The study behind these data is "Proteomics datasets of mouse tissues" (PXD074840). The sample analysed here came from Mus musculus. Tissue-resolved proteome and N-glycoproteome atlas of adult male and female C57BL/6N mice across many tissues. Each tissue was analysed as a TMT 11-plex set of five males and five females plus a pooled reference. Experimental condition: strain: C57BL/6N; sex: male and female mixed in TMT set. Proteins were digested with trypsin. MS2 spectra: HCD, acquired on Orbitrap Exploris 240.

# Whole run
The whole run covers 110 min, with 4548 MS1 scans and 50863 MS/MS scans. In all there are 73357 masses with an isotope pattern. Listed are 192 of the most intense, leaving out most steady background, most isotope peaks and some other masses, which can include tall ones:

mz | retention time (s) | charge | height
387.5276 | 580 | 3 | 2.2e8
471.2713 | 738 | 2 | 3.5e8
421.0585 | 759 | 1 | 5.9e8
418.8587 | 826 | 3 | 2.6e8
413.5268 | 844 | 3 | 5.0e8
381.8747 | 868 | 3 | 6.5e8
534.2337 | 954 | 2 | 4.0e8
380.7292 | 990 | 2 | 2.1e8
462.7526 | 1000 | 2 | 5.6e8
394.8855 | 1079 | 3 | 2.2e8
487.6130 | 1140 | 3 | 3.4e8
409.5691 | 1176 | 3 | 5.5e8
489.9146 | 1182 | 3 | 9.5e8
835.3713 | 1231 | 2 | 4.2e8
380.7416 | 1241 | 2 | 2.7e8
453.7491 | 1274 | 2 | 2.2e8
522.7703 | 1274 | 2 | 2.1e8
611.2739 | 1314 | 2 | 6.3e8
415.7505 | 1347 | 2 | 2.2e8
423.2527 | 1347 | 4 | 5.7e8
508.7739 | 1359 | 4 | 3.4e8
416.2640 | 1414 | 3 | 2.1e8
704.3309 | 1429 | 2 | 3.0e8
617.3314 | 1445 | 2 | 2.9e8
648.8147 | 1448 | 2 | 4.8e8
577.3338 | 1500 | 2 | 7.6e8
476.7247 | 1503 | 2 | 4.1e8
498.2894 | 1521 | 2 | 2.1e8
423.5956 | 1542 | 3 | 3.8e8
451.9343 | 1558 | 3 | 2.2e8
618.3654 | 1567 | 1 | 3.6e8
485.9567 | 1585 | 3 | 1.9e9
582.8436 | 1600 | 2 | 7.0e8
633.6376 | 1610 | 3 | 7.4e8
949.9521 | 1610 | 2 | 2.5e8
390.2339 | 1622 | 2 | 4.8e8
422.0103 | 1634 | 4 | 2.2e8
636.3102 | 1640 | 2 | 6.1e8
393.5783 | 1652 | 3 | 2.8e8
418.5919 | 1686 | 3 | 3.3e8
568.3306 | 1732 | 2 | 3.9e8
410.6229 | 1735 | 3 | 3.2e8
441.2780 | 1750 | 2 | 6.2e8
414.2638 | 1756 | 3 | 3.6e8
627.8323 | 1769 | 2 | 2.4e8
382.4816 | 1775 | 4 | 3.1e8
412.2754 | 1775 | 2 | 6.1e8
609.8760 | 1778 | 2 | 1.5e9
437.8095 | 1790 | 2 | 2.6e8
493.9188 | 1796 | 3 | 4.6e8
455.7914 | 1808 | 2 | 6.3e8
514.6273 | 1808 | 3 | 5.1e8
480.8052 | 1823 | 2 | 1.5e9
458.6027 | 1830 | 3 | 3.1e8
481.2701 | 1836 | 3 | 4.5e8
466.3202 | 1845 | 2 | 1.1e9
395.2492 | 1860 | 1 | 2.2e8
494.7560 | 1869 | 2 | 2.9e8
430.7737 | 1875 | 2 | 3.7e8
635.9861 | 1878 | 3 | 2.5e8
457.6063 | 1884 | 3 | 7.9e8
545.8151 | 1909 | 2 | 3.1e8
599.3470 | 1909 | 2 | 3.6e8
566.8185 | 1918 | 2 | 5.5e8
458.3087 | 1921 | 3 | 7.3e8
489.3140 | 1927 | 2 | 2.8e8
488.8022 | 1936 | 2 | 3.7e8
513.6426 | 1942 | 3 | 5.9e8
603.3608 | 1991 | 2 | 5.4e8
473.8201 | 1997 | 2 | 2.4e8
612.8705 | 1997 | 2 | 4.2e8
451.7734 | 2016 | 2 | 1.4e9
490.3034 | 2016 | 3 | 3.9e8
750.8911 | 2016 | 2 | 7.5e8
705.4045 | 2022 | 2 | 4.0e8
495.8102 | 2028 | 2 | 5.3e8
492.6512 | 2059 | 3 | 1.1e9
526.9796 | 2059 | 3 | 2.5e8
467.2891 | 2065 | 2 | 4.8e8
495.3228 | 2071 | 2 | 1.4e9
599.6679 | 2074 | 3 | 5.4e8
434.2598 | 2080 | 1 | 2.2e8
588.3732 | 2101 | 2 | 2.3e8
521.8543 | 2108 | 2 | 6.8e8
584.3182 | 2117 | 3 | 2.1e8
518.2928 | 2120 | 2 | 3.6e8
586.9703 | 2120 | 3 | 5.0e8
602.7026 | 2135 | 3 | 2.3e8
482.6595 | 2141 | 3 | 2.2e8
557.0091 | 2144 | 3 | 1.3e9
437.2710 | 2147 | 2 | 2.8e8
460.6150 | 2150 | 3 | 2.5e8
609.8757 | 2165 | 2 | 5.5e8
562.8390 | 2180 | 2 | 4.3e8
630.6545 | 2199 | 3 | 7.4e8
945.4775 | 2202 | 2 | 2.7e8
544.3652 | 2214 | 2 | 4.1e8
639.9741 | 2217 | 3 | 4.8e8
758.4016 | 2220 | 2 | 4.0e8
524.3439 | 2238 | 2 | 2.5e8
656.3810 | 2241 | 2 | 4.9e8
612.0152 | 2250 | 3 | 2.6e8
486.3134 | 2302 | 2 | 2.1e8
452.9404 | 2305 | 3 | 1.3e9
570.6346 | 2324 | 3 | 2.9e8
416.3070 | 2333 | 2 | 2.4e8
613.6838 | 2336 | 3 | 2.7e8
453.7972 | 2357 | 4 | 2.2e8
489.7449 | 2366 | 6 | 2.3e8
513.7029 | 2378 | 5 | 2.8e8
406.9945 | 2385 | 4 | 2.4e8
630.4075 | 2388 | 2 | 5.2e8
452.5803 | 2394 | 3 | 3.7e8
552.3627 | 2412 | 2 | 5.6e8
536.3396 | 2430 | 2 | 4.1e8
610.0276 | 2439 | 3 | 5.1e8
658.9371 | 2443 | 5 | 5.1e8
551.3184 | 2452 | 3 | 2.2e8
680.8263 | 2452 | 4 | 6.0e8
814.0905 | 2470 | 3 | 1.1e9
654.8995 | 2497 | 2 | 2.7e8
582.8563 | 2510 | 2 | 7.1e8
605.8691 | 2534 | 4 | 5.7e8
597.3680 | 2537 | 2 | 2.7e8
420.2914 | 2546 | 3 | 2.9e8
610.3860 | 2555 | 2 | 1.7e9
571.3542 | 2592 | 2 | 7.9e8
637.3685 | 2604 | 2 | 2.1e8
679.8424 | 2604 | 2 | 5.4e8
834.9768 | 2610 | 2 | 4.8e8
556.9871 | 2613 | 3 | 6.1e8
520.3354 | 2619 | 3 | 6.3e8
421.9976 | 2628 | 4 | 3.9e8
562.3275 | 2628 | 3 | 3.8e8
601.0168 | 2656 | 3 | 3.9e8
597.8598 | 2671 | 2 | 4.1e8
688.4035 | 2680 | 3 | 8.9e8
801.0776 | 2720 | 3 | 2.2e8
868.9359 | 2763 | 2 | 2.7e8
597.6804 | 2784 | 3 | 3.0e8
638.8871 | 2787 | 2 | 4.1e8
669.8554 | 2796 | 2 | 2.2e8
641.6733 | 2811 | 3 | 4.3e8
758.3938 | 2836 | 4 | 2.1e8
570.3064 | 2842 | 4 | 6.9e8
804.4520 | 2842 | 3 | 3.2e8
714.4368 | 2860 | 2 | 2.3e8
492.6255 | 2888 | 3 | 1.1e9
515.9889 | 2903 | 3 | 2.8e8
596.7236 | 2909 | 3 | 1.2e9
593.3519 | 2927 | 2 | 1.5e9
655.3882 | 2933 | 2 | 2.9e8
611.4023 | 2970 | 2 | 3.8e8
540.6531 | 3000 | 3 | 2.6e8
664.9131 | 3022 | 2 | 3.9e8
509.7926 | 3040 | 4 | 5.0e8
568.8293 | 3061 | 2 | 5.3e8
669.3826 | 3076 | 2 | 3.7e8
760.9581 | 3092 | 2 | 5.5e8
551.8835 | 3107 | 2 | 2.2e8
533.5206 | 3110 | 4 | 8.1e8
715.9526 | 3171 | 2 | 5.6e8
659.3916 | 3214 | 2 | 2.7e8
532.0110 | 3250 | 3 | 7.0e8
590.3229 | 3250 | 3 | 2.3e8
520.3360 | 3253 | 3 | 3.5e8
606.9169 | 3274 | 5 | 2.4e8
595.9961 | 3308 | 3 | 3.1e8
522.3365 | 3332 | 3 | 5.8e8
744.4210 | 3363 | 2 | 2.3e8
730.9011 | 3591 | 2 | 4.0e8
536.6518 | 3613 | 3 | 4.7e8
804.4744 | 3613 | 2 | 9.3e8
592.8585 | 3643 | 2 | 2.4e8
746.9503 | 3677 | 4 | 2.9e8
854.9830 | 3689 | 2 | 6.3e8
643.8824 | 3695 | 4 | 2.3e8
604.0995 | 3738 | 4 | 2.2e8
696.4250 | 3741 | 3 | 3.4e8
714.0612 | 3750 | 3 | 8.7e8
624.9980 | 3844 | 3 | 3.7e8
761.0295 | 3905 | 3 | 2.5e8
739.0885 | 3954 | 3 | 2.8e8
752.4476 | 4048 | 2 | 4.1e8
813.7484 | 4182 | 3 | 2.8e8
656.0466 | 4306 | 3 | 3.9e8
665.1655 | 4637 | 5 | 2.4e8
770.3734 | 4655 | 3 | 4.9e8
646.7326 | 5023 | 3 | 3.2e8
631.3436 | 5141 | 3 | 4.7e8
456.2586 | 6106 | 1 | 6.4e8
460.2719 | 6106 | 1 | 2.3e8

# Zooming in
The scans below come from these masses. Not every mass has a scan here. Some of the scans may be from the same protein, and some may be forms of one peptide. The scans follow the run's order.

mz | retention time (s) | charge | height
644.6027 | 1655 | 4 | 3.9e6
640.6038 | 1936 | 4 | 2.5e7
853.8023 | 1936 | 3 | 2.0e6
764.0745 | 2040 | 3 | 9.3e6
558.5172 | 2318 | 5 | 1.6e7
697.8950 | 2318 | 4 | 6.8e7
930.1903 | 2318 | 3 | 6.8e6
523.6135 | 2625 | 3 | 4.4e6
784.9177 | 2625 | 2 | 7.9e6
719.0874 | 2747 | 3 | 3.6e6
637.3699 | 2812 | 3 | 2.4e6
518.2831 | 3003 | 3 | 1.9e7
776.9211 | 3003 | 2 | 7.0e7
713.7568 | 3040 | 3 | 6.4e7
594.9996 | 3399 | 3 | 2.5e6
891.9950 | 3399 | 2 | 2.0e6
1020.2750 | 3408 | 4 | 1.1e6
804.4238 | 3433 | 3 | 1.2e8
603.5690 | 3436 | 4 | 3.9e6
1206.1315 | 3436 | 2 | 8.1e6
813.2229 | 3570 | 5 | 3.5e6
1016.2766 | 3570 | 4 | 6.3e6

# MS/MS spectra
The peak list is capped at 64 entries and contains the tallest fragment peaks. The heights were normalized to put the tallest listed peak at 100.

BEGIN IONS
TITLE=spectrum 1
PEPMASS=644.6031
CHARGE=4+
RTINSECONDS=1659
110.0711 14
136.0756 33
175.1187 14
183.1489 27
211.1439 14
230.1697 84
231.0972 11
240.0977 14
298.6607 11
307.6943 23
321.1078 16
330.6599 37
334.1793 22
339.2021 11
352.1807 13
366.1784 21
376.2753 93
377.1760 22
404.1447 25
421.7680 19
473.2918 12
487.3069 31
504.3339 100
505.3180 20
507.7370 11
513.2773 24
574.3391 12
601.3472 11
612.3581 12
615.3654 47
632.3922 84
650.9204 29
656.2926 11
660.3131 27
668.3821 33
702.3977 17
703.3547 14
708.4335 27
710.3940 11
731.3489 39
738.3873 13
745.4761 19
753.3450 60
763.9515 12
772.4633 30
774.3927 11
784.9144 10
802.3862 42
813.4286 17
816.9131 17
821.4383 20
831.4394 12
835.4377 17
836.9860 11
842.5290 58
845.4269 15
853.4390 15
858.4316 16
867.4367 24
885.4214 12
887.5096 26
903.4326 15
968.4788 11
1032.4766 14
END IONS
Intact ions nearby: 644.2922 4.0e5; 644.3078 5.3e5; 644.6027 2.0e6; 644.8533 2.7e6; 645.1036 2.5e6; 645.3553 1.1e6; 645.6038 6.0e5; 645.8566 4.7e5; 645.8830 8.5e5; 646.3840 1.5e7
ID: IRDQM(+15.99)AATEQDK(+229.16)TPLQQK(+229.16) (very high)
Source protein: Sarcoplasmic/endoplasmic reticulum calcium ATPase 1 (Atp2a1, Q8R429)
What each peak is: 183.15 -> internal-PL-CO, 211.14 -> internal-PL, 230.17 -> tag ion, 231.10 -> internal-TE, 330.66 -> b5^2, 339.20 -> internal-PLQ, 366.18 -> b6^2, 376.28 -> y1, 421.77 -> y5^2, 473.29 -> internal-DK(+229.16), 487.31 -> y2-NH3, 504.33 -> y2, 507.74 -> b9-H2O^2, 513.28 -> b4, 574.34 -> internal-DK(+229.16)T, 601.35 -> internal-QDK(+229.16), 615.37 -> y3-NH3, 632.39 -> y3, 650.92 -> y7^2, 660.31 -> b5, 702.40 -> internal-QDK(+229.16)T, 703.35 -> a6, 708.43 -> y8^2, 731.35 -> b6, 738.39 -> b7-CH4SO, 745.48 -> y4, 763.95 -> y9-NH3^2, 772.46 -> y9^2, 774.39 -> a7, 802.39 -> b7, 816.91 -> b12^2, 821.44 -> y17^3, 836.99 -> y10^2, 842.53 -> y5, 858.43 -> b13-H2O^2, 867.44 -> b13^2, 885.42 -> b8-H2O, 887.51 -> y11^2, 903.43 -> b8, 968.48 -> b9-CH4SO, 1032.48 -> b9

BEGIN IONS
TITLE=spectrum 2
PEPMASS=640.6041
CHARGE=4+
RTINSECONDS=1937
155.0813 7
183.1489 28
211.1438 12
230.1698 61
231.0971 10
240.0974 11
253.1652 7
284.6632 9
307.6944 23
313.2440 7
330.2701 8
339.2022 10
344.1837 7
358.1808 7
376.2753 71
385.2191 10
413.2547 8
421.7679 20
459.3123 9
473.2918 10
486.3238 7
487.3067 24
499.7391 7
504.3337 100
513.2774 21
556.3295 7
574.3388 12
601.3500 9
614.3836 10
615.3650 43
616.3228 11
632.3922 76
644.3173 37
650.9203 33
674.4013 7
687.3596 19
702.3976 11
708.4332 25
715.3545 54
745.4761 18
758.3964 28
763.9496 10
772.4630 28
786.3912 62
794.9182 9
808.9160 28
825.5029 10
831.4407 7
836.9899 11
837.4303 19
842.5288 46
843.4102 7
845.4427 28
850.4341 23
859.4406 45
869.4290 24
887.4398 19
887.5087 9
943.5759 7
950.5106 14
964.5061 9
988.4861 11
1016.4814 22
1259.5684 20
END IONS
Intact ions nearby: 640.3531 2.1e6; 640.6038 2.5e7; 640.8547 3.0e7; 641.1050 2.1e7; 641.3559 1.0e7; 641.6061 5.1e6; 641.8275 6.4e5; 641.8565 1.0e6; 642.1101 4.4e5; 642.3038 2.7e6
Against scan 1, this peptide measures about 16.00 Da lighter. The peaks in common include that scan's y4, y5, y5^2, y7^2, y8^2, y9^2, y10^2 and y11^2. Shifted by that mass, divided by the ion's charge: scan 1's b5 to 644.32, b6 to 715.35, b6^2 to 358.18, b7 to 786.39, b8 to 887.44.
ID: IRDQMAATEQDK(+229.16)TPLQQK(+229.16) (very high)
Source protein: Sarcoplasmic/endoplasmic reticulum calcium ATPase 1 (Atp2a1, Q8R429)
What each peak is: 183.15 -> internal-PL-CO, 211.14 -> internal-PL, 230.17 -> tag ion, 231.10 -> internal-TE, 253.17 -> b2-NH3, 339.20 -> internal-PLQ, 358.18 -> b6^2, 376.28 -> y1, 385.22 -> b3, 413.25 -> y5-NH3^2, 421.77 -> y5^2, 459.31 -> internal-K(+229.16)T, 473.29 -> internal-DK(+229.16), 486.32 -> y2-H2O, 487.31 -> y2-NH3, 499.74 -> b9-H2O^2, 504.33 -> y2, 513.28 -> b4, 556.33 -> internal-DK(+229.16)T-H2O, 574.34 -> internal-DK(+229.16)T, 601.35 -> internal-QDK(+229.16), 614.38 -> y3-H2O, 615.37 -> y3-NH3, 616.32 -> a5, 632.39 -> y3, 644.32 -> b5, 650.92 -> y7^2, 687.36 -> a6, 702.40 -> internal-QDK(+229.16)T, 708.43 -> y8^2, 715.35 -> b6, 745.48 -> y4, 758.40 -> a7, 763.95 -> y9-NH3^2, 772.46 -> y9^2, 786.39 -> b7, 808.92 -> b12^2, 825.50 -> y5-NH3, 836.99 -> y10^2, 842.53 -> y5, 850.43 -> b13-H2O^2, 859.44 -> b13^2, 869.43 -> b8-H2O, 887.44 -> b8, 887.51 -> y11^2, 943.58 -> y6, 964.51 -> b15^2, 988.49 -> a9, 1016.48 -> b9, 1259.57 -> b11

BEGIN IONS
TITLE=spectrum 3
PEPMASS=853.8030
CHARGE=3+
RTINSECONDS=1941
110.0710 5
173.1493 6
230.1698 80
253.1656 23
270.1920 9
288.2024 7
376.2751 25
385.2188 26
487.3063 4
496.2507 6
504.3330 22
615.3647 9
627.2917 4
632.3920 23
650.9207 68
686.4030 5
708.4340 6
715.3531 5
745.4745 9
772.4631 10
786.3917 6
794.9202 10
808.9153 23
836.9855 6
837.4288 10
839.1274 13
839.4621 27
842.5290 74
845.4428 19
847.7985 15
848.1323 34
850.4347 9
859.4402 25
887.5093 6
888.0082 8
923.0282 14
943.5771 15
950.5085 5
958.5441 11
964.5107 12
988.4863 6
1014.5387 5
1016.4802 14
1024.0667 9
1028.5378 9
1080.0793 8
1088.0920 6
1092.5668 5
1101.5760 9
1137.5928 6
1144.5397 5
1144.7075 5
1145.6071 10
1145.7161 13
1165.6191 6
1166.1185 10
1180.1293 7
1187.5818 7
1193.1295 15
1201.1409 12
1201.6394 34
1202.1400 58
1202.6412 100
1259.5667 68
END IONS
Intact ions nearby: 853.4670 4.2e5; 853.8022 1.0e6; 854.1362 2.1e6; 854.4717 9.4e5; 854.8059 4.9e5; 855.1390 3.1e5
The same neutral mass as scan 2, at another charge and at about the same time. The peaks in common include that scan's y4, y5, y6, y7^2, y8^2, y9^2, y10^2 and y11^2.
ID: IRDQMAATEQDK(+229.16)TPLQQK(+229.16) (very high)
Source protein: Sarcoplasmic/endoplasmic reticulum calcium ATPase 1 (Atp2a1, Q8R429)
What each peak is: 230.17 -> tag ion, 253.17 -> b2-NH3, 270.19 -> b2, 376.28 -> y1, 385.22 -> b3, 487.31 -> y2-NH3, 496.25 -> b4-NH3, 504.33 -> y2, 615.36 -> y3-NH3, 627.29 -> b5-NH3, 632.39 -> y3, 650.92 -> y7^2, 708.43 -> y8^2, 715.35 -> b6, 745.47 -> y4, 772.46 -> y9^2, 786.39 -> b7, 808.92 -> b12^2, 836.99 -> y10^2, 842.53 -> y5, 847.80 -> precursor-H2O^3, 848.13 -> precursor-NH3^3, 850.43 -> b13-H2O^2, 859.44 -> b13^2, 887.51 -> y11^2, 888.01 -> y11^2 13C, 923.03 -> y12^2, 943.58 -> y6, 958.54 -> y13^2, 964.51 -> b15^2, 988.49 -> a9, 1016.48 -> b9, 1024.07 -> y14^2, 1028.54 -> b16^2, 1088.09 -> y15^2, 1092.57 -> b17^2, 1144.54 -> b10, 1145.61 -> y16^2, 1259.57 -> b11

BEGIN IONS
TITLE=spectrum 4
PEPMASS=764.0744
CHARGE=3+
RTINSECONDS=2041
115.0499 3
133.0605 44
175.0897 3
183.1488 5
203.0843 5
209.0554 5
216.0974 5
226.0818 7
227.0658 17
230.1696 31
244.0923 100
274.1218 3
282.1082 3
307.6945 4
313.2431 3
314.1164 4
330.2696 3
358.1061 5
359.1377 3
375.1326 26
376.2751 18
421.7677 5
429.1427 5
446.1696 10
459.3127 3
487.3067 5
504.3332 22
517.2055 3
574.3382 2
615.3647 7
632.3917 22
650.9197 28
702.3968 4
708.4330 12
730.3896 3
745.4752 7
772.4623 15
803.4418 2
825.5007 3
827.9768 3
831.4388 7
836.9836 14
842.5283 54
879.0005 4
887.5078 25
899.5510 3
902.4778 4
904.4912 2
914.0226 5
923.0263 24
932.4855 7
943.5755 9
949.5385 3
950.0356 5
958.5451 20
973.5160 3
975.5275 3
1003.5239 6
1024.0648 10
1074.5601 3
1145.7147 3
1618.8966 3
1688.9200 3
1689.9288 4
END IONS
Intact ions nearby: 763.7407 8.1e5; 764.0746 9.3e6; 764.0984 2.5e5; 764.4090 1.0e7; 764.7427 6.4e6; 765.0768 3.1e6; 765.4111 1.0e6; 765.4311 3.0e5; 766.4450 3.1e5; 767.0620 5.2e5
Compared with scan 3, the neutral mass is about 269.19 Da lighter. Shared peaks include scan 3's y7^2, y8^2, y9^2, y10^2, y11^2, y12^2, y13^2 and y14^2. Shifted by that mass: that scan's b6 to 446.17 (b4 here), b7 to 517.21 (b5 here).
ID: DQMAATEQDK(+229.16)TPLQQK(+229.16) (very high)
Source protein: Sarcoplasmic/endoplasmic reticulum calcium ATPase 1 (Atp2a1, Q8R429)
What each peak is: 175.09 -> internal-MA-CO, 203.08 -> internal-MA, 216.10 -> a2, 226.08 -> b2-H2O, 227.07 -> b2-NH3, 230.17 -> tag ion, 244.09 -> b2, 274.12 -> internal-MAA, 358.11 -> b3-NH3, 375.13 -> b3, 376.28 -> y1, 421.77 -> y5^2, 429.14 -> b4-NH3, 446.17 -> b4, 459.31 -> internal-K(+229.16)T, 487.31 -> y2-NH3, 504.33 -> y2, 517.21 -> b5, 574.34 -> internal-DK(+229.16)T, 615.36 -> y3-NH3, 632.39 -> y3, 650.92 -> y7^2, 702.40 -> internal-QDK(+229.16)T, 708.43 -> y8^2, 730.39 -> internal-EQDK(+229.16), 745.48 -> y4, 772.46 -> y9^2, 825.50 -> y5-NH3, 827.98 -> y10-H2O^2, 836.98 -> y10^2, 842.53 -> y5, 879.00 -> y11-NH3^2, 887.51 -> y11^2, 914.02 -> y12-H2O^2, 923.03 -> y12^2, 943.58 -> y6, 949.54 -> y13-H2O^2, 950.04 -> y13-NH3^2, 958.55 -> y13^2, 1024.06 -> y14^2

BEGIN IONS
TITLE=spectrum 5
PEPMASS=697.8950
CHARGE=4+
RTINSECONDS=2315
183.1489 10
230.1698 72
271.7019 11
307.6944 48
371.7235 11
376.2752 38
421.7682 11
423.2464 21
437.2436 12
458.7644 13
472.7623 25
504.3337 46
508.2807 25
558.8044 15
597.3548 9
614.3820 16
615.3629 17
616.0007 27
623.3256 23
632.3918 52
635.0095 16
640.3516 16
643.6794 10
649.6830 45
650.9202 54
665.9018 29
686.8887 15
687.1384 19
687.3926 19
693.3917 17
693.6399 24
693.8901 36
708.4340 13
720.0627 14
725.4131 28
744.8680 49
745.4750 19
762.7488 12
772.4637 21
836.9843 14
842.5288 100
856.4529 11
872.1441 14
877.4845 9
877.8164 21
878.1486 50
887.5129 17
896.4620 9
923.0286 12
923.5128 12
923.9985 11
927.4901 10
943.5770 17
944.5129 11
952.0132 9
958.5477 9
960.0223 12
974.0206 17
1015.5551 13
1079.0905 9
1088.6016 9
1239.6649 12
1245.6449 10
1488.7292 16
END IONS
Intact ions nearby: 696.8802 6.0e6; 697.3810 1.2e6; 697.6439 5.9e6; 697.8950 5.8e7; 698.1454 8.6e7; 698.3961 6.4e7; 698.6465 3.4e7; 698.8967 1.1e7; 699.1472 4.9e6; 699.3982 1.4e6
Relative to scan 2, the neutral mass is about 229.16 Da heavier. The peaks in common include scan 2's y5, y5^2, y6, y7^2, y8^2, y9^2, y10^2 and y11^2. Shifted by that mass, divided by the ion's charge: that scan's b3 to 614.38, b6 to 944.51, b6^2 to 472.76, b7 to 1015.56, b9 to 1245.64.
ID: (+229.16)-IRDQMAATEQDK(+229.16)TPLQQK(+229.16) (very high)
Source protein: Sarcoplasmic/endoplasmic reticulum calcium ATPase 1 (Atp2a1, Q8R429)
What each peak is: 230.17 -> tag ion, 307.69 -> b3^2, 371.72 -> b4^2, 376.28 -> y1, 421.77 -> y5^2, 437.24 -> b5^2, 472.76 -> b6^2, 504.33 -> y2, 508.28 -> b7^2, 558.80 -> b8^2, 597.35 -> b3-NH3, 614.38 -> b3, 615.36 -> y3-NH3, 616.00 -> b12^3, 623.33 -> b9^2, 632.39 -> y3, 649.68 -> b13^3, 650.92 -> y7^2, 693.39 -> precursor-H2O^4, 693.64 -> precursor-NH3^4, 693.89 -> precursor-NH3^4 13C, 708.43 -> y8^2, 725.41 -> b4-NH3, 744.87 -> b11^2, 745.48 -> y4, 772.46 -> y9^2, 836.98 -> y10^2, 842.53 -> y5, 856.45 -> b5-NH3, 887.51 -> y11^2, 923.03 -> y12^2, 927.49 -> b6-NH3, 943.58 -> y6, 944.51 -> b6, 958.55 -> y13^2, 974.02 -> b13^2, 1015.56 -> b7, 1079.09 -> b15^2, 1245.64 -> b9, 1488.73 -> b11

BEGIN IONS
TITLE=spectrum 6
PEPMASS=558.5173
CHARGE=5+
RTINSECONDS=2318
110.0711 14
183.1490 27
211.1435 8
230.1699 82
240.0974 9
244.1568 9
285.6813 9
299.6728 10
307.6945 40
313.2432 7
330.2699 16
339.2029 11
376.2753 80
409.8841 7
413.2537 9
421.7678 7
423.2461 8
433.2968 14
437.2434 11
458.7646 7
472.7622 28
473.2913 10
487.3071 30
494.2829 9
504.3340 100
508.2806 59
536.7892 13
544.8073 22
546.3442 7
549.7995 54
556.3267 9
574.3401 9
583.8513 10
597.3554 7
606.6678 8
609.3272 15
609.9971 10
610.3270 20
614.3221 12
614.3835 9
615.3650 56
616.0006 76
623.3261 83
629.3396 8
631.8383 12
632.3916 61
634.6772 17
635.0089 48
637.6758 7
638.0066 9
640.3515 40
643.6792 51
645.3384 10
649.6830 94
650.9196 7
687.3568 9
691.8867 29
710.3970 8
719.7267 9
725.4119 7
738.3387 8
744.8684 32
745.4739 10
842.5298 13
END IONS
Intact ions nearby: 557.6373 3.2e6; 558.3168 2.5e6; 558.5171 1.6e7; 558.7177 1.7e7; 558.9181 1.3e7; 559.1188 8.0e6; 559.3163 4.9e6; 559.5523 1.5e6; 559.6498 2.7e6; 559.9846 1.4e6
The same neutral mass as scan 5, at another charge and at about the same time. The peaks in common include scan 5's b13^3, y1, y2, y3, y4, y5, y5^2 and y7^2.
ID: (+229.16)-IRDQMAATEQDK(+229.16)TPLQQK(+229.16) (very high)
Source protein: Sarcoplasmic/endoplasmic reticulum calcium ATPase 1 (Atp2a1, Q8R429)
What each peak is: 183.15 -> internal-PL-CO, 211.14 -> internal-PL, 230.17 -> tag ion, 244.16 -> y2-NH3^2, 307.69 -> b3^2, 339.20 -> internal-PLQ, 376.28 -> y1, 413.25 -> y5-NH3^2, 421.77 -> y5^2, 437.24 -> b5^2, 472.76 -> b6^2, 473.29 -> internal-DK(+229.16), 487.31 -> y2-NH3, 504.33 -> y2, 508.28 -> b7^2, 549.80 -> b8-H2O^2, 556.33 -> internal-DK(+229.16)T-H2O, 574.34 -> internal-DK(+229.16)T, 597.36 -> b3-NH3, 614.32 -> b9-H2O^2, 614.38 -> b3, 615.37 -> y3-NH3, 616.00 -> b12^3, 623.33 -> b9^2, 632.39 -> y3, 649.68 -> b13^3, 650.92 -> y7^2, 687.36 -> b10^2, 719.73 -> b15^3, 725.41 -> b4-NH3, 744.87 -> b11^2, 745.47 -> y4, 842.53 -> y5

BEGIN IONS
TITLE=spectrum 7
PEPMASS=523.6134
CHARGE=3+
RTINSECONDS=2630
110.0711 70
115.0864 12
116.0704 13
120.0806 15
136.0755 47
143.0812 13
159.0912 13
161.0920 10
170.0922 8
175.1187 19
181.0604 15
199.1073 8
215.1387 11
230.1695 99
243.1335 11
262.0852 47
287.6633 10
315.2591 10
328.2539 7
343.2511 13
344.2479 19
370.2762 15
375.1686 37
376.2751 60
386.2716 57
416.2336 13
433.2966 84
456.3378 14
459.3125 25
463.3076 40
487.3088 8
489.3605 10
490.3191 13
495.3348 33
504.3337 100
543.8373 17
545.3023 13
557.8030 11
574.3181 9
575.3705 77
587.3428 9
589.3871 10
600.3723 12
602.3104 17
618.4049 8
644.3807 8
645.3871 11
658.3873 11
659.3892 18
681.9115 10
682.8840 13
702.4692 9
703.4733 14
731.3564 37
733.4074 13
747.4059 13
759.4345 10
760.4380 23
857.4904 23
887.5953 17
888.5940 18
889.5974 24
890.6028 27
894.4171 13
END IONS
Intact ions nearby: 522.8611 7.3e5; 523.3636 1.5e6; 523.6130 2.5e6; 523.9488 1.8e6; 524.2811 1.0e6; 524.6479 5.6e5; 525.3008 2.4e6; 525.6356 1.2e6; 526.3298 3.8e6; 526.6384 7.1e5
ID: NM(+15.99)LFSGTNIAAGK(+229.16) (very high)
Source protein: Sarcoplasmic/endoplasmic reticulum calcium ATPase 1 (Atp2a1, Q8R429) (or a close relative)
What each peak is: 120.08 -> immonium F, 230.17 -> tag ion, 262.09 -> b2, 375.17 -> b3, 376.28 -> y1, 433.30 -> y2, 487.31 -> y3-NH3, 504.33 -> y3, 575.37 -> y4

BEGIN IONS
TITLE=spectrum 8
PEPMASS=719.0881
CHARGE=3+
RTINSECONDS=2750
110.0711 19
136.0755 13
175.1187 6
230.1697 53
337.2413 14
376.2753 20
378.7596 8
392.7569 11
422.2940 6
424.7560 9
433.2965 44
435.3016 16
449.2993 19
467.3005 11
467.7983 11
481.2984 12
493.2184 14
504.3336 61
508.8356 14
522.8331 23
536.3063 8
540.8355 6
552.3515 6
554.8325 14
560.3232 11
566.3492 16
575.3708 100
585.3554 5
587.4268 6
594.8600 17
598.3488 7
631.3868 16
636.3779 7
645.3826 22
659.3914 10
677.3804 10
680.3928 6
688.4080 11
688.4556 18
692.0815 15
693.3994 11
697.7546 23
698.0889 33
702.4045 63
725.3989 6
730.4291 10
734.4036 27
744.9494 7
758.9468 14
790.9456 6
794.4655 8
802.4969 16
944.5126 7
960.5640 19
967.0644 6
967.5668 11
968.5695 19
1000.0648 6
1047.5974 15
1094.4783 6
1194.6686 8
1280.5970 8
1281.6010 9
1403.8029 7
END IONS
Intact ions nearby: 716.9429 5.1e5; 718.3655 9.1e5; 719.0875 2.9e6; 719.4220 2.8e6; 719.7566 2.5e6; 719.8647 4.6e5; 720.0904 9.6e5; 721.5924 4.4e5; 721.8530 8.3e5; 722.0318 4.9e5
Against scan 7, the neutral mass is about 586.42 Da heavier. The peaks in common include scan 7's y1, y2, y3 and y4.
ID: (+229.16)-K(+229.16)NM(+15.99)LFSGTNIAAGK(+229.16) (very high)
Source protein: Sarcoplasmic/endoplasmic reticulum calcium ATPase 1 (Atp2a1, Q8R429) (or a close relative)
What each peak is: 230.17 -> tag ion, 376.28 -> y1, 424.76 -> b3^2, 433.30 -> y2, 481.30 -> b4^2, 504.33 -> y3, 554.83 -> b5^2, 575.37 -> y4, 587.43 -> b1, 598.35 -> b6^2, 677.38 -> b8^2, 688.46 -> y5, 697.75 -> precursor-CH4SO^3, 698.09 -> precursor-CH4SO^3 13C, 725.40 -> b9-H2O^2, 734.40 -> b9^2, 790.95 -> b10^2, 802.50 -> y6, 960.56 -> y8, 1047.60 -> y9, 1194.67 -> y10, 1403.80 -> b9-CH4SO

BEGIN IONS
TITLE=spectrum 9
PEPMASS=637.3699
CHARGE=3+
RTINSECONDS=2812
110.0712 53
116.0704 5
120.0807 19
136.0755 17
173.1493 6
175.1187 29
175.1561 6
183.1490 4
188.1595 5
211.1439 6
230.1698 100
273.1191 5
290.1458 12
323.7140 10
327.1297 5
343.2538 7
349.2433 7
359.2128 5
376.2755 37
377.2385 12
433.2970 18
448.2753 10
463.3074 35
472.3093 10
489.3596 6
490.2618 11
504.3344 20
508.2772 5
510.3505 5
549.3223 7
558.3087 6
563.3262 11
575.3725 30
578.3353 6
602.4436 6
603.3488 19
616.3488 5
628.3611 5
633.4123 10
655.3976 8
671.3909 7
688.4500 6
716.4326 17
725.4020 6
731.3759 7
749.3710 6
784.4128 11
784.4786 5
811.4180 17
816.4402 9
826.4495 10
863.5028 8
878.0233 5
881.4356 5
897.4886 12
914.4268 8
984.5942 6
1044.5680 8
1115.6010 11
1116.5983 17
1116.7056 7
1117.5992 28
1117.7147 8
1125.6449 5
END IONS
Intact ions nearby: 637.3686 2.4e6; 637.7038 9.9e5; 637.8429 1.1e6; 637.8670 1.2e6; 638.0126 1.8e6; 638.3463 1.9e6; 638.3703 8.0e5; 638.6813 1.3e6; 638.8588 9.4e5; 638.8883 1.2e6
Relative to scan 8, this peptide measures about 245.15 Da lighter. Recurring here: scan 8's y1, y2, y3, y4 and y5.
ID: K(+229.16)NMLFSGTNIAAGK(+229.16) (high)
Source protein: Sarcoplasmic/endoplasmic reticulum calcium ATPase 1 (Atp2a1, Q8R429) (or a close relative)
What each peak is: 120.08 -> immonium F, 230.17 -> tag ion, 273.12 -> internal-GTN, 376.28 -> y1, 433.30 -> y2, 472.31 -> b2, 504.33 -> y3, 575.37 -> y4, 603.35 -> b3, 688.45 -> y5, 716.43 -> b4, 863.50 -> b5

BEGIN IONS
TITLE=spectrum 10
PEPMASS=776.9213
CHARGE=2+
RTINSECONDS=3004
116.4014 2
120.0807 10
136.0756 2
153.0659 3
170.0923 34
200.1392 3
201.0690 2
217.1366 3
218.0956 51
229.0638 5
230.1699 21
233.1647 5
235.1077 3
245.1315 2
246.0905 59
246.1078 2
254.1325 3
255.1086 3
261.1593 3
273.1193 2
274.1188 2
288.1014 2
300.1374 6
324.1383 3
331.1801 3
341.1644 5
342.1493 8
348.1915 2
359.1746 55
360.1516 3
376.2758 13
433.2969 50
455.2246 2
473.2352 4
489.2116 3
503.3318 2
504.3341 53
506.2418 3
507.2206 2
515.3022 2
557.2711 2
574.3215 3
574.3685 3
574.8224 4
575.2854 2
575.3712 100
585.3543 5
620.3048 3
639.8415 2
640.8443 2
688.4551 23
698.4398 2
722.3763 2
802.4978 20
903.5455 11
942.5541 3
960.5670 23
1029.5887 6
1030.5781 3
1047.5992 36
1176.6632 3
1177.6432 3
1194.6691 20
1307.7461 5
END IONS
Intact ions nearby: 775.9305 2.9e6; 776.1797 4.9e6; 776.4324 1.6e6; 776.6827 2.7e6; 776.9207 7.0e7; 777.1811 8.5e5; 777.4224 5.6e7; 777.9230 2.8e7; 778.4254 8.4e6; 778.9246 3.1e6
Against scan 7, this peptide measures about 15.99 Da lighter. Shared peaks include that scan's y1, y2, y3 and y4. Moved by the same mass: scan 7's b2 to 246.09, b3 to 359.17.
ID: NMLFSGTNIAAGK(+229.16) (very high)
Source protein: Sarcoplasmic/endoplasmic reticulum calcium ATPase 1 (Atp2a1, Q8R429) (or a close relative)
What each peak is: 120.08 -> immonium F, 217.14 -> internal-ML-CO, 218.10 -> a2, 229.06 -> b2-NH3, 230.17 -> tag ion, 233.16 -> internal-LF-CO, 235.11 -> internal-FS, 245.13 -> internal-ML, 246.09 -> b2, 246.11 -> internal-SGT, 255.11 -> internal-GTN-H2O, 261.16 -> internal-LF, 273.12 -> internal-GTN, 331.18 -> a3, 341.16 -> b3-H2O, 342.15 -> b3-NH3, 348.19 -> internal-LFS, 359.17 -> b3, 360.15 -> internal-SGTN, 376.28 -> y1, 433.30 -> y2, 489.21 -> b4-NH3, 504.33 -> y3, 506.24 -> b4, 515.30 -> y9-H2O^2, 575.37 -> y4, 688.46 -> y5, 802.50 -> y6, 903.55 -> y7, 942.55 -> y8-H2O, 960.57 -> y8, 1029.59 -> y9-H2O, 1030.58 -> y9-NH3, 1047.60 -> y9, 1176.66 -> y10-H2O, 1177.64 -> y10-NH3, 1194.67 -> y10, 1307.75 -> y11

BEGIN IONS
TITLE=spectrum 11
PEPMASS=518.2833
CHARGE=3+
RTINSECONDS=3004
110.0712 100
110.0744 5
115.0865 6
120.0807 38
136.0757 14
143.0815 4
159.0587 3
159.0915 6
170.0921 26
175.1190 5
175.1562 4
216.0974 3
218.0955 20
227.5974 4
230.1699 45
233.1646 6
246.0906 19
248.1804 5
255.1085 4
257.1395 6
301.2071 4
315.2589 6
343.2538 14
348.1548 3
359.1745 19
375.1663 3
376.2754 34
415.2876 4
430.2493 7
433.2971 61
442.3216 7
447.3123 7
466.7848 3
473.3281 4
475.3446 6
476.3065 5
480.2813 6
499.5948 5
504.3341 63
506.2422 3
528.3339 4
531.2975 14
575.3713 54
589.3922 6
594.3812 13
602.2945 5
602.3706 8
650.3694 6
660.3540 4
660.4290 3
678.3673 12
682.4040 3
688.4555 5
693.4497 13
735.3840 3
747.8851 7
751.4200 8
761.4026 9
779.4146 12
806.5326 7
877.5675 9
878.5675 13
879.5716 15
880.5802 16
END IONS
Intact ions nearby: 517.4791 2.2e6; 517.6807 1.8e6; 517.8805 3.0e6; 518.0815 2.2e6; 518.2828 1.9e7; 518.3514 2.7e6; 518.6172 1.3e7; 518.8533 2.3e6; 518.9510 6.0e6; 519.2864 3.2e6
The same neutral mass as scan 10, in a different charge state and at about the same time. The peaks in common include that scan's b2, b3, b4, y1, y2, y3, y4 and y5.
ID: NMLFSGTNIAAGK(+229.16) (very high)
Source protein: Sarcoplasmic/endoplasmic reticulum calcium ATPase 1 (Atp2a1, Q8R429) (or a close relative)
What each peak is: 120.08 -> immonium F, 218.10 -> a2, 230.17 -> tag ion, 246.09 -> b2, 359.17 -> b3, 376.28 -> y1, 415.29 -> y2-H2O, 433.30 -> y2, 504.33 -> y3, 506.24 -> b4, 575.37 -> y4, 688.46 -> y5

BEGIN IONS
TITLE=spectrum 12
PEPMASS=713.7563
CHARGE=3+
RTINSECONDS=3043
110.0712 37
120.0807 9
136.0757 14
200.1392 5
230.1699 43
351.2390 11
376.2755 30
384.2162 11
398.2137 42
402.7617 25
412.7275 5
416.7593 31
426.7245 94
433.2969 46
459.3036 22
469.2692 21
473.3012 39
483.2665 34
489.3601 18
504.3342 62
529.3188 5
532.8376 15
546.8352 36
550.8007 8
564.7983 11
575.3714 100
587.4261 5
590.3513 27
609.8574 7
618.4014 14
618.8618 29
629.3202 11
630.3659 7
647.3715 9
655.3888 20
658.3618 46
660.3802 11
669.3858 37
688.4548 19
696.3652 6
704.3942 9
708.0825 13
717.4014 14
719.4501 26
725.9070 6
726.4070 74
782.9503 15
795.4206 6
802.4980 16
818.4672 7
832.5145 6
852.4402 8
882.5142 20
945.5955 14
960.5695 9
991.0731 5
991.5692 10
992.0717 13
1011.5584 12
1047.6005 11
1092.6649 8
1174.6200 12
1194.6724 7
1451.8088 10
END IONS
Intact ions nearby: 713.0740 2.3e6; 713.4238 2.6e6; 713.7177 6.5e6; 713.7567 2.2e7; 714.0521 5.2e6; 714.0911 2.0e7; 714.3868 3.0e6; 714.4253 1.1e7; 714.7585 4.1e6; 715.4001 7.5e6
Compared with scan 9, the neutral mass is about 229.16 Da heavier. Recurring here: scan 9's y1, y2, y3, y4 and y5. Shifted by that mass: scan 9's b3 to 832.51, b4 to 945.60, b5 to 1092.66.
ID: (+229.16)-K(+229.16)NMLFSGTNIAAGK(+229.16) (very high)
Source protein: Sarcoplasmic/endoplasmic reticulum calcium ATPase 1 (Atp2a1, Q8R429) (or a close relative)
What each peak is: 120.08 -> immonium F, 230.17 -> tag ion, 351.24 -> b2^2, 376.28 -> y1, 416.76 -> b3^2, 433.30 -> y2, 473.30 -> b4^2, 504.33 -> y3, 546.84 -> b5^2, 575.37 -> y4, 587.43 -> b1, 590.35 -> b6^2, 609.86 -> b7-H2O^2, 618.86 -> b7^2, 660.38 -> b8-H2O^2, 669.39 -> b8^2, 688.45 -> y5, 708.08 -> precursor-NH3^3, 717.40 -> b9-H2O^2, 726.41 -> b9^2, 782.95 -> b10^2, 802.50 -> y6, 818.47 -> b11^2, 832.51 -> b3, 945.60 -> b4, 960.57 -> y8, 1047.60 -> y9, 1092.66 -> b5, 1194.67 -> y10, 1451.81 -> b9
Looks chimeric with: (+229.16)-ELGEHGLYEYTELK(+229.16), 3+, precursor 713.72. Ions: 489.36 -> y2, 529.32 -> b3, 618.40 -> y3, 658.36 -> b4, 719.45 -> y4, 795.42 -> b5, 852.44 -> b6, 882.51 -> y5, 1011.56 -> y6, 1174.62 -> y7

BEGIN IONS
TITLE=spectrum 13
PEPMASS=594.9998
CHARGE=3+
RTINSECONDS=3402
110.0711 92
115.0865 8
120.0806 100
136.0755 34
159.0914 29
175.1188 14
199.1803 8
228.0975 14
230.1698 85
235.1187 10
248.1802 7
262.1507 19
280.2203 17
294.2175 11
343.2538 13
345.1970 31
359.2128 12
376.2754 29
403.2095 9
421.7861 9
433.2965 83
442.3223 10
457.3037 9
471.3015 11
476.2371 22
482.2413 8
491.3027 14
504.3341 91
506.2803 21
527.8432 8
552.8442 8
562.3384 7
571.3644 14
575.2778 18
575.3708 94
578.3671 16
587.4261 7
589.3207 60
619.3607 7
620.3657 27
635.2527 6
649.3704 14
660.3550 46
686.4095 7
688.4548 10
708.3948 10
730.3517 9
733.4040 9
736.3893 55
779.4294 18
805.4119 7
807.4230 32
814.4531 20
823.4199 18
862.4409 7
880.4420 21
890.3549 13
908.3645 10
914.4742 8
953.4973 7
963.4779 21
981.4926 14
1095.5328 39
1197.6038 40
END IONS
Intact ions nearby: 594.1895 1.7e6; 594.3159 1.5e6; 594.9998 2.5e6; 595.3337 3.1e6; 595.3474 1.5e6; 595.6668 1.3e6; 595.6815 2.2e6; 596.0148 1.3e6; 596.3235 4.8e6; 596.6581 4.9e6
Compared with scan 11, the neutral mass is about 230.15 Da heavier. The peaks in common include scan 11's y1, y2, y3, y4 and y5. Shifted by that mass: that scan's b2 to 476.24, b3 to 589.32, b4 to 736.39.
ID: (+229.16)-N(+0.98)MLFSGTNIAAGK(+229.16) (very high)
Source protein: Sarcoplasmic/endoplasmic reticulum calcium ATPase 1 (Atp2a1, Q8R429) (or a close relative)
What each peak is: 120.08 -> immonium F, 230.17 -> tag ion, 345.20 -> b1, 376.28 -> y1, 433.30 -> y2, 476.24 -> b2, 504.33 -> y3, 575.37 -> y4, 589.32 -> b3, 688.45 -> y5, 708.39 -> a4, 736.39 -> b4, 805.41 -> b5-H2O, 823.42 -> b5, 880.44 -> b6, 953.50 -> a7, 963.48 -> b7-H2O, 981.49 -> b7, 1095.53 -> b8

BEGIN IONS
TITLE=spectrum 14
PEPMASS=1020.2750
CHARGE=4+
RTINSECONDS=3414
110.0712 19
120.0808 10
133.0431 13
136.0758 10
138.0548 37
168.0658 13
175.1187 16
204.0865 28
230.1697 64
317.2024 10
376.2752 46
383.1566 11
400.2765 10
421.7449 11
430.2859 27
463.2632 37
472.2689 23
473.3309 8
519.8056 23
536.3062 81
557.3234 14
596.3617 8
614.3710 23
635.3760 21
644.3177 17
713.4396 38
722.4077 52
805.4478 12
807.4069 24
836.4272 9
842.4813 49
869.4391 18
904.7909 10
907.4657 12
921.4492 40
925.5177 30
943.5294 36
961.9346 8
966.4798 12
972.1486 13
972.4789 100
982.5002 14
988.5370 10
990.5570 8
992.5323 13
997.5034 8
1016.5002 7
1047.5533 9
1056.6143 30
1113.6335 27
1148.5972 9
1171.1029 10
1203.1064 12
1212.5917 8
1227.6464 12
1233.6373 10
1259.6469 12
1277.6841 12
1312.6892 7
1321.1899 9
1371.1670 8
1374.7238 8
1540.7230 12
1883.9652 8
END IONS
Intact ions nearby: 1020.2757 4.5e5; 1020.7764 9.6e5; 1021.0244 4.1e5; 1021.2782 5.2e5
ID: (+229.16)-SLPSVETLGC(+57.02)TSVIC(+57.02)SDK(+229.16)TGTLTTNQM(+15.99)SVC(+57.02)K(+229.16) (very high)
Source protein: Sarcoplasmic/endoplasmic reticulum calcium ATPase 1 (Atp2a1, Q8R429)
What each peak is: 133.04 -> immonium C(cam), 230.17 -> tag ion, 317.20 -> b1, 376.28 -> y1, 430.29 -> b2, 536.31 -> y2, 596.36 -> b4-H2O, 614.37 -> b4, 635.38 -> y3, 713.44 -> b5, 722.41 -> y4, 805.45 -> y5-CH4SO, 842.48 -> b6, 869.44 -> y5, 925.52 -> b7-H2O, 943.53 -> b7, 997.50 -> y6, 1056.61 -> b8, 1113.63 -> b9, 1148.60 -> y8-CH4SO, 1171.10 -> y17-CH4SO^2, 1203.11 -> y17^2, 1212.59 -> y8, 1227.65 -> y18-CH4SO^2, 1259.65 -> y18^2, 1374.72 -> b11

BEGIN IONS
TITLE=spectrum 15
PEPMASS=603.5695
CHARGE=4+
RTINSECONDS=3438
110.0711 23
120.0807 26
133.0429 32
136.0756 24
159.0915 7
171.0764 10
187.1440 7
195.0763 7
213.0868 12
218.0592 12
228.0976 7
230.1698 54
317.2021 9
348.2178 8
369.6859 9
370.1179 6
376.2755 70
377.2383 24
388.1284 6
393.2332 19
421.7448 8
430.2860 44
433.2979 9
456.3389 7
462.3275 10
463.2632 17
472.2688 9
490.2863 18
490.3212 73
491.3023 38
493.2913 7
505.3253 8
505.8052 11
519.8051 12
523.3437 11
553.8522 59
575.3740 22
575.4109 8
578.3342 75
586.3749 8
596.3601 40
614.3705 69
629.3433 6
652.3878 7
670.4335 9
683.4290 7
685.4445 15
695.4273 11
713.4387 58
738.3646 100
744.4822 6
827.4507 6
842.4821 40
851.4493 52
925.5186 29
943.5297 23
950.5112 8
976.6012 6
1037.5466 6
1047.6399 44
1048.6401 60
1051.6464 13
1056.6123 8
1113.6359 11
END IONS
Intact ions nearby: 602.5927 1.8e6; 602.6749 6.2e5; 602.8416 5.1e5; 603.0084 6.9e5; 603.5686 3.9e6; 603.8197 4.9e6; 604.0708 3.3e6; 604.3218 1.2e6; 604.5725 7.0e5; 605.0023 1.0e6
Compared with scan 14, the neutral mass is about 1666.82 Da lighter. Recurring here: that scan's b2, b4, b5, b6, b7, b8, b9 and y1. Moved by the same mass, divided by the ion's charge: that scan's y17^2 to 369.69 (y4^2 here).
ID: (+229.16)-SLPSVETLGC(+57.02)TSVIC(+57.02)SDK(+229.16) (very high)
Source protein: Sarcoplasmic/endoplasmic reticulum calcium ATPase 1 (Atp2a1, Q8R429) (or a close relative)
What each peak is: 133.04 -> immonium C(cam), 218.06 -> internal-GC(+57.02), 230.17 -> tag ion, 317.20 -> b1, 369.69 -> y4^2, 376.28 -> y1, 430.29 -> b2, 491.30 -> y2, 578.33 -> y3, 586.37 -> a4, 596.36 -> b4-H2O, 614.37 -> b4, 685.44 -> a5, 695.43 -> b5-H2O, 713.44 -> b5, 738.36 -> y4, 842.48 -> b6, 851.45 -> y5, 925.52 -> b7-H2O, 943.53 -> b7, 950.51 -> y6, 1037.55 -> y7, 1056.61 -> b8, 1113.64 -> b9

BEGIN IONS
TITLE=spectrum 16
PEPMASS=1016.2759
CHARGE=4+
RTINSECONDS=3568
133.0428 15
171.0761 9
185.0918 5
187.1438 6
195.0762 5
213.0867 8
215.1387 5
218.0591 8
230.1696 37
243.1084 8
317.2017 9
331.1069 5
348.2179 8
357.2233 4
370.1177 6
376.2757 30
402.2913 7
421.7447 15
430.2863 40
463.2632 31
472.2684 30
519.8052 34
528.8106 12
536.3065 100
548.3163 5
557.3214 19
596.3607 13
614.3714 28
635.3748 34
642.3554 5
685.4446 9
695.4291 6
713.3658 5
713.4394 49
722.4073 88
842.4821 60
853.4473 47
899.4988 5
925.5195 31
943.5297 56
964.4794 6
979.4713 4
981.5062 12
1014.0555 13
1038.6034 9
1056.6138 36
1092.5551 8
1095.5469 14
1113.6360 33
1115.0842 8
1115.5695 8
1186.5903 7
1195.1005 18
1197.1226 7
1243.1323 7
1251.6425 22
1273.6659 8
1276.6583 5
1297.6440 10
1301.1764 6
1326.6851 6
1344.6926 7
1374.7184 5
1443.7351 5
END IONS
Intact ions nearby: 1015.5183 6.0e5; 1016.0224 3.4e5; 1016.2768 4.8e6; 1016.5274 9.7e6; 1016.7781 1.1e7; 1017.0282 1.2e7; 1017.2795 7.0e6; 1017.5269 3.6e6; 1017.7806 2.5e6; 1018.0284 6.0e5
Compared with scan 14, the neutral mass is about 16.00 Da lighter. Recurring here: that scan's b7, b8, b9, b11, y1, y2, y3 and y4. Moved by the same mass, divided by the ion's charge: that scan's y5 to 853.45, y6 to 981.51, y17^2 to 1195.10, y18^2 to 1251.64.
ID: (+229.16)-SLPSVETLGC(+57.02)TSVIC(+57.02)SDK(+229.16)TGTLTTNQMSVC(+57.02)K(+229.16) (very high)
Source protein: Sarcoplasmic/endoplasmic reticulum calcium ATPase 1 (Atp2a1, Q8R429)
What each peak is: 133.04 -> immonium C(cam), 185.09 -> internal-PS, 187.14 -> internal-TL-CO, 215.14 -> internal-TL, 218.06 -> internal-GC(+57.02), 230.17 -> tag ion, 243.11 -> internal-NQ, 317.20 -> b1, 376.28 -> y1, 402.29 -> a2, 430.29 -> b2, 536.31 -> y2, 596.36 -> b4-H2O, 614.37 -> b4, 635.37 -> y3, 685.44 -> a5, 695.43 -> b5-H2O, 713.44 -> b5, 722.41 -> y4, 842.48 -> b6, 853.45 -> y5, 925.52 -> b7-H2O, 943.53 -> b7, 964.48 -> y6-NH3, 981.51 -> y6, 1014.06 -> y14^2, 1038.60 -> b8-H2O, 1056.61 -> b8, 1095.55 -> y7, 1113.64 -> b9, 1115.08 -> y16^2, 1186.59 -> y17-NH3^2, 1195.10 -> y17^2, 1197.12 -> b18^2, 1243.13 -> y18-NH3^2, 1251.64 -> y18^2, 1273.67 -> b10, 1297.64 -> y9, 1301.18 -> y19^2, 1326.69 -> b21^2, 1344.69 -> y20^2, 1374.72 -> b11, 1443.74 -> b12-H2O

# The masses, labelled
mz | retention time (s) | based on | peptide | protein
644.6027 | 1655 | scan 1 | IRDQM(+15.99)AATEQDK(+229.16)TPLQQK(+229.16) | Atp2a1
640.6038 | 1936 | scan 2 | IRDQMAATEQDK(+229.16)TPLQQK(+229.16) | Atp2a1
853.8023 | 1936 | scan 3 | IRDQMAATEQDK(+229.16)TPLQQK(+229.16) | Atp2a1
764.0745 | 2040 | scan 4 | DQMAATEQDK(+229.16)TPLQQK(+229.16) | Atp2a1
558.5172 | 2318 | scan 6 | (+229.16)-IRDQMAATEQDK(+229.16)TPLQQK(+229.16) | Atp2a1
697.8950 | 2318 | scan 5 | (+229.16)-IRDQMAATEQDK(+229.16)TPLQQK(+229.16) | Atp2a1
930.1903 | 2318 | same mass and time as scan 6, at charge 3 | (+229.16)-IRDQMAATEQDK(+229.16)TPLQQK(+229.16) | Atp2a1
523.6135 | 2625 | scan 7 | NM(+15.99)LFSGTNIAAGK(+229.16) | Atp2a1 (or a close relative)
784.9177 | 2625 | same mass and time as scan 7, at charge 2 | NM(+15.99)LFSGTNIAAGK(+229.16) | Atp2a1 (or a close relative)
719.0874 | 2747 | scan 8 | (+229.16)-K(+229.16)NM(+15.99)LFSGTNIAAGK(+229.16) | Atp2a1 (or a close relative)
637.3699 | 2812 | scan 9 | K(+229.16)NMLFSGTNIAAGK(+229.16) | Atp2a1 (or a close relative)
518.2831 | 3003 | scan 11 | NMLFSGTNIAAGK(+229.16) | Atp2a1 (or a close relative)
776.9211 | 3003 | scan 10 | NMLFSGTNIAAGK(+229.16) | Atp2a1 (or a close relative)
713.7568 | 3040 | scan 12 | (+229.16)-K(+229.16)NMLFSGTNIAAGK(+229.16) | Atp2a1 (or a close relative)
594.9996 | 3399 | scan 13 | (+229.16)-N(+0.98)MLFSGTNIAAGK(+229.16) | Atp2a1 (or a close relative)
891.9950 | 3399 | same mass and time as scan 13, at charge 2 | (+229.16)-N(+0.98)MLFSGTNIAAGK(+229.16) | Atp2a1 (or a close relative)
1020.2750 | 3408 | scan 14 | (+229.16)-SLPSVETLGC(+57.02)TSVIC(+57.02)SDK(+229.16)TGTLTTNQM(+15.99)SVC(+57.02)K(+229.16) | Atp2a1
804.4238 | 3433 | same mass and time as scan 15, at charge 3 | (+229.16)-SLPSVETLGC(+57.02)TSVIC(+57.02)SDK(+229.16) | Atp2a1 (or a close relative)
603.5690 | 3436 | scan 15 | (+229.16)-SLPSVETLGC(+57.02)TSVIC(+57.02)SDK(+229.16) | Atp2a1 (or a close relative)
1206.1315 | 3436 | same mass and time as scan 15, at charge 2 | (+229.16)-SLPSVETLGC(+57.02)TSVIC(+57.02)SDK(+229.16) | Atp2a1 (or a close relative)
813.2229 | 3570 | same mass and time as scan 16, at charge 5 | (+229.16)-SLPSVETLGC(+57.02)TSVIC(+57.02)SDK(+229.16)TGTLTTNQMSVC(+57.02)K(+229.16) | Atp2a1
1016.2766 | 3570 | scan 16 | (+229.16)-SLPSVETLGC(+57.02)TSVIC(+57.02)SDK(+229.16)TGTLTTNQMSVC(+57.02)K(+229.16) | Atp2a1

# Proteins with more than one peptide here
- Scans 1, 2, 3, 4, 5, 6, 7, 8, 9, 10, 11, 12, 13, 14, 15 and 16: 6 peptides of Sarcoplasmic/endoplasmic reticulum calcium ATPase 1 (Atp2a1, Q8R429). These scans cover residues 205-218, 235-252 and 335-365 of its 994 residues. 3 of the peptides could also come from a close relative.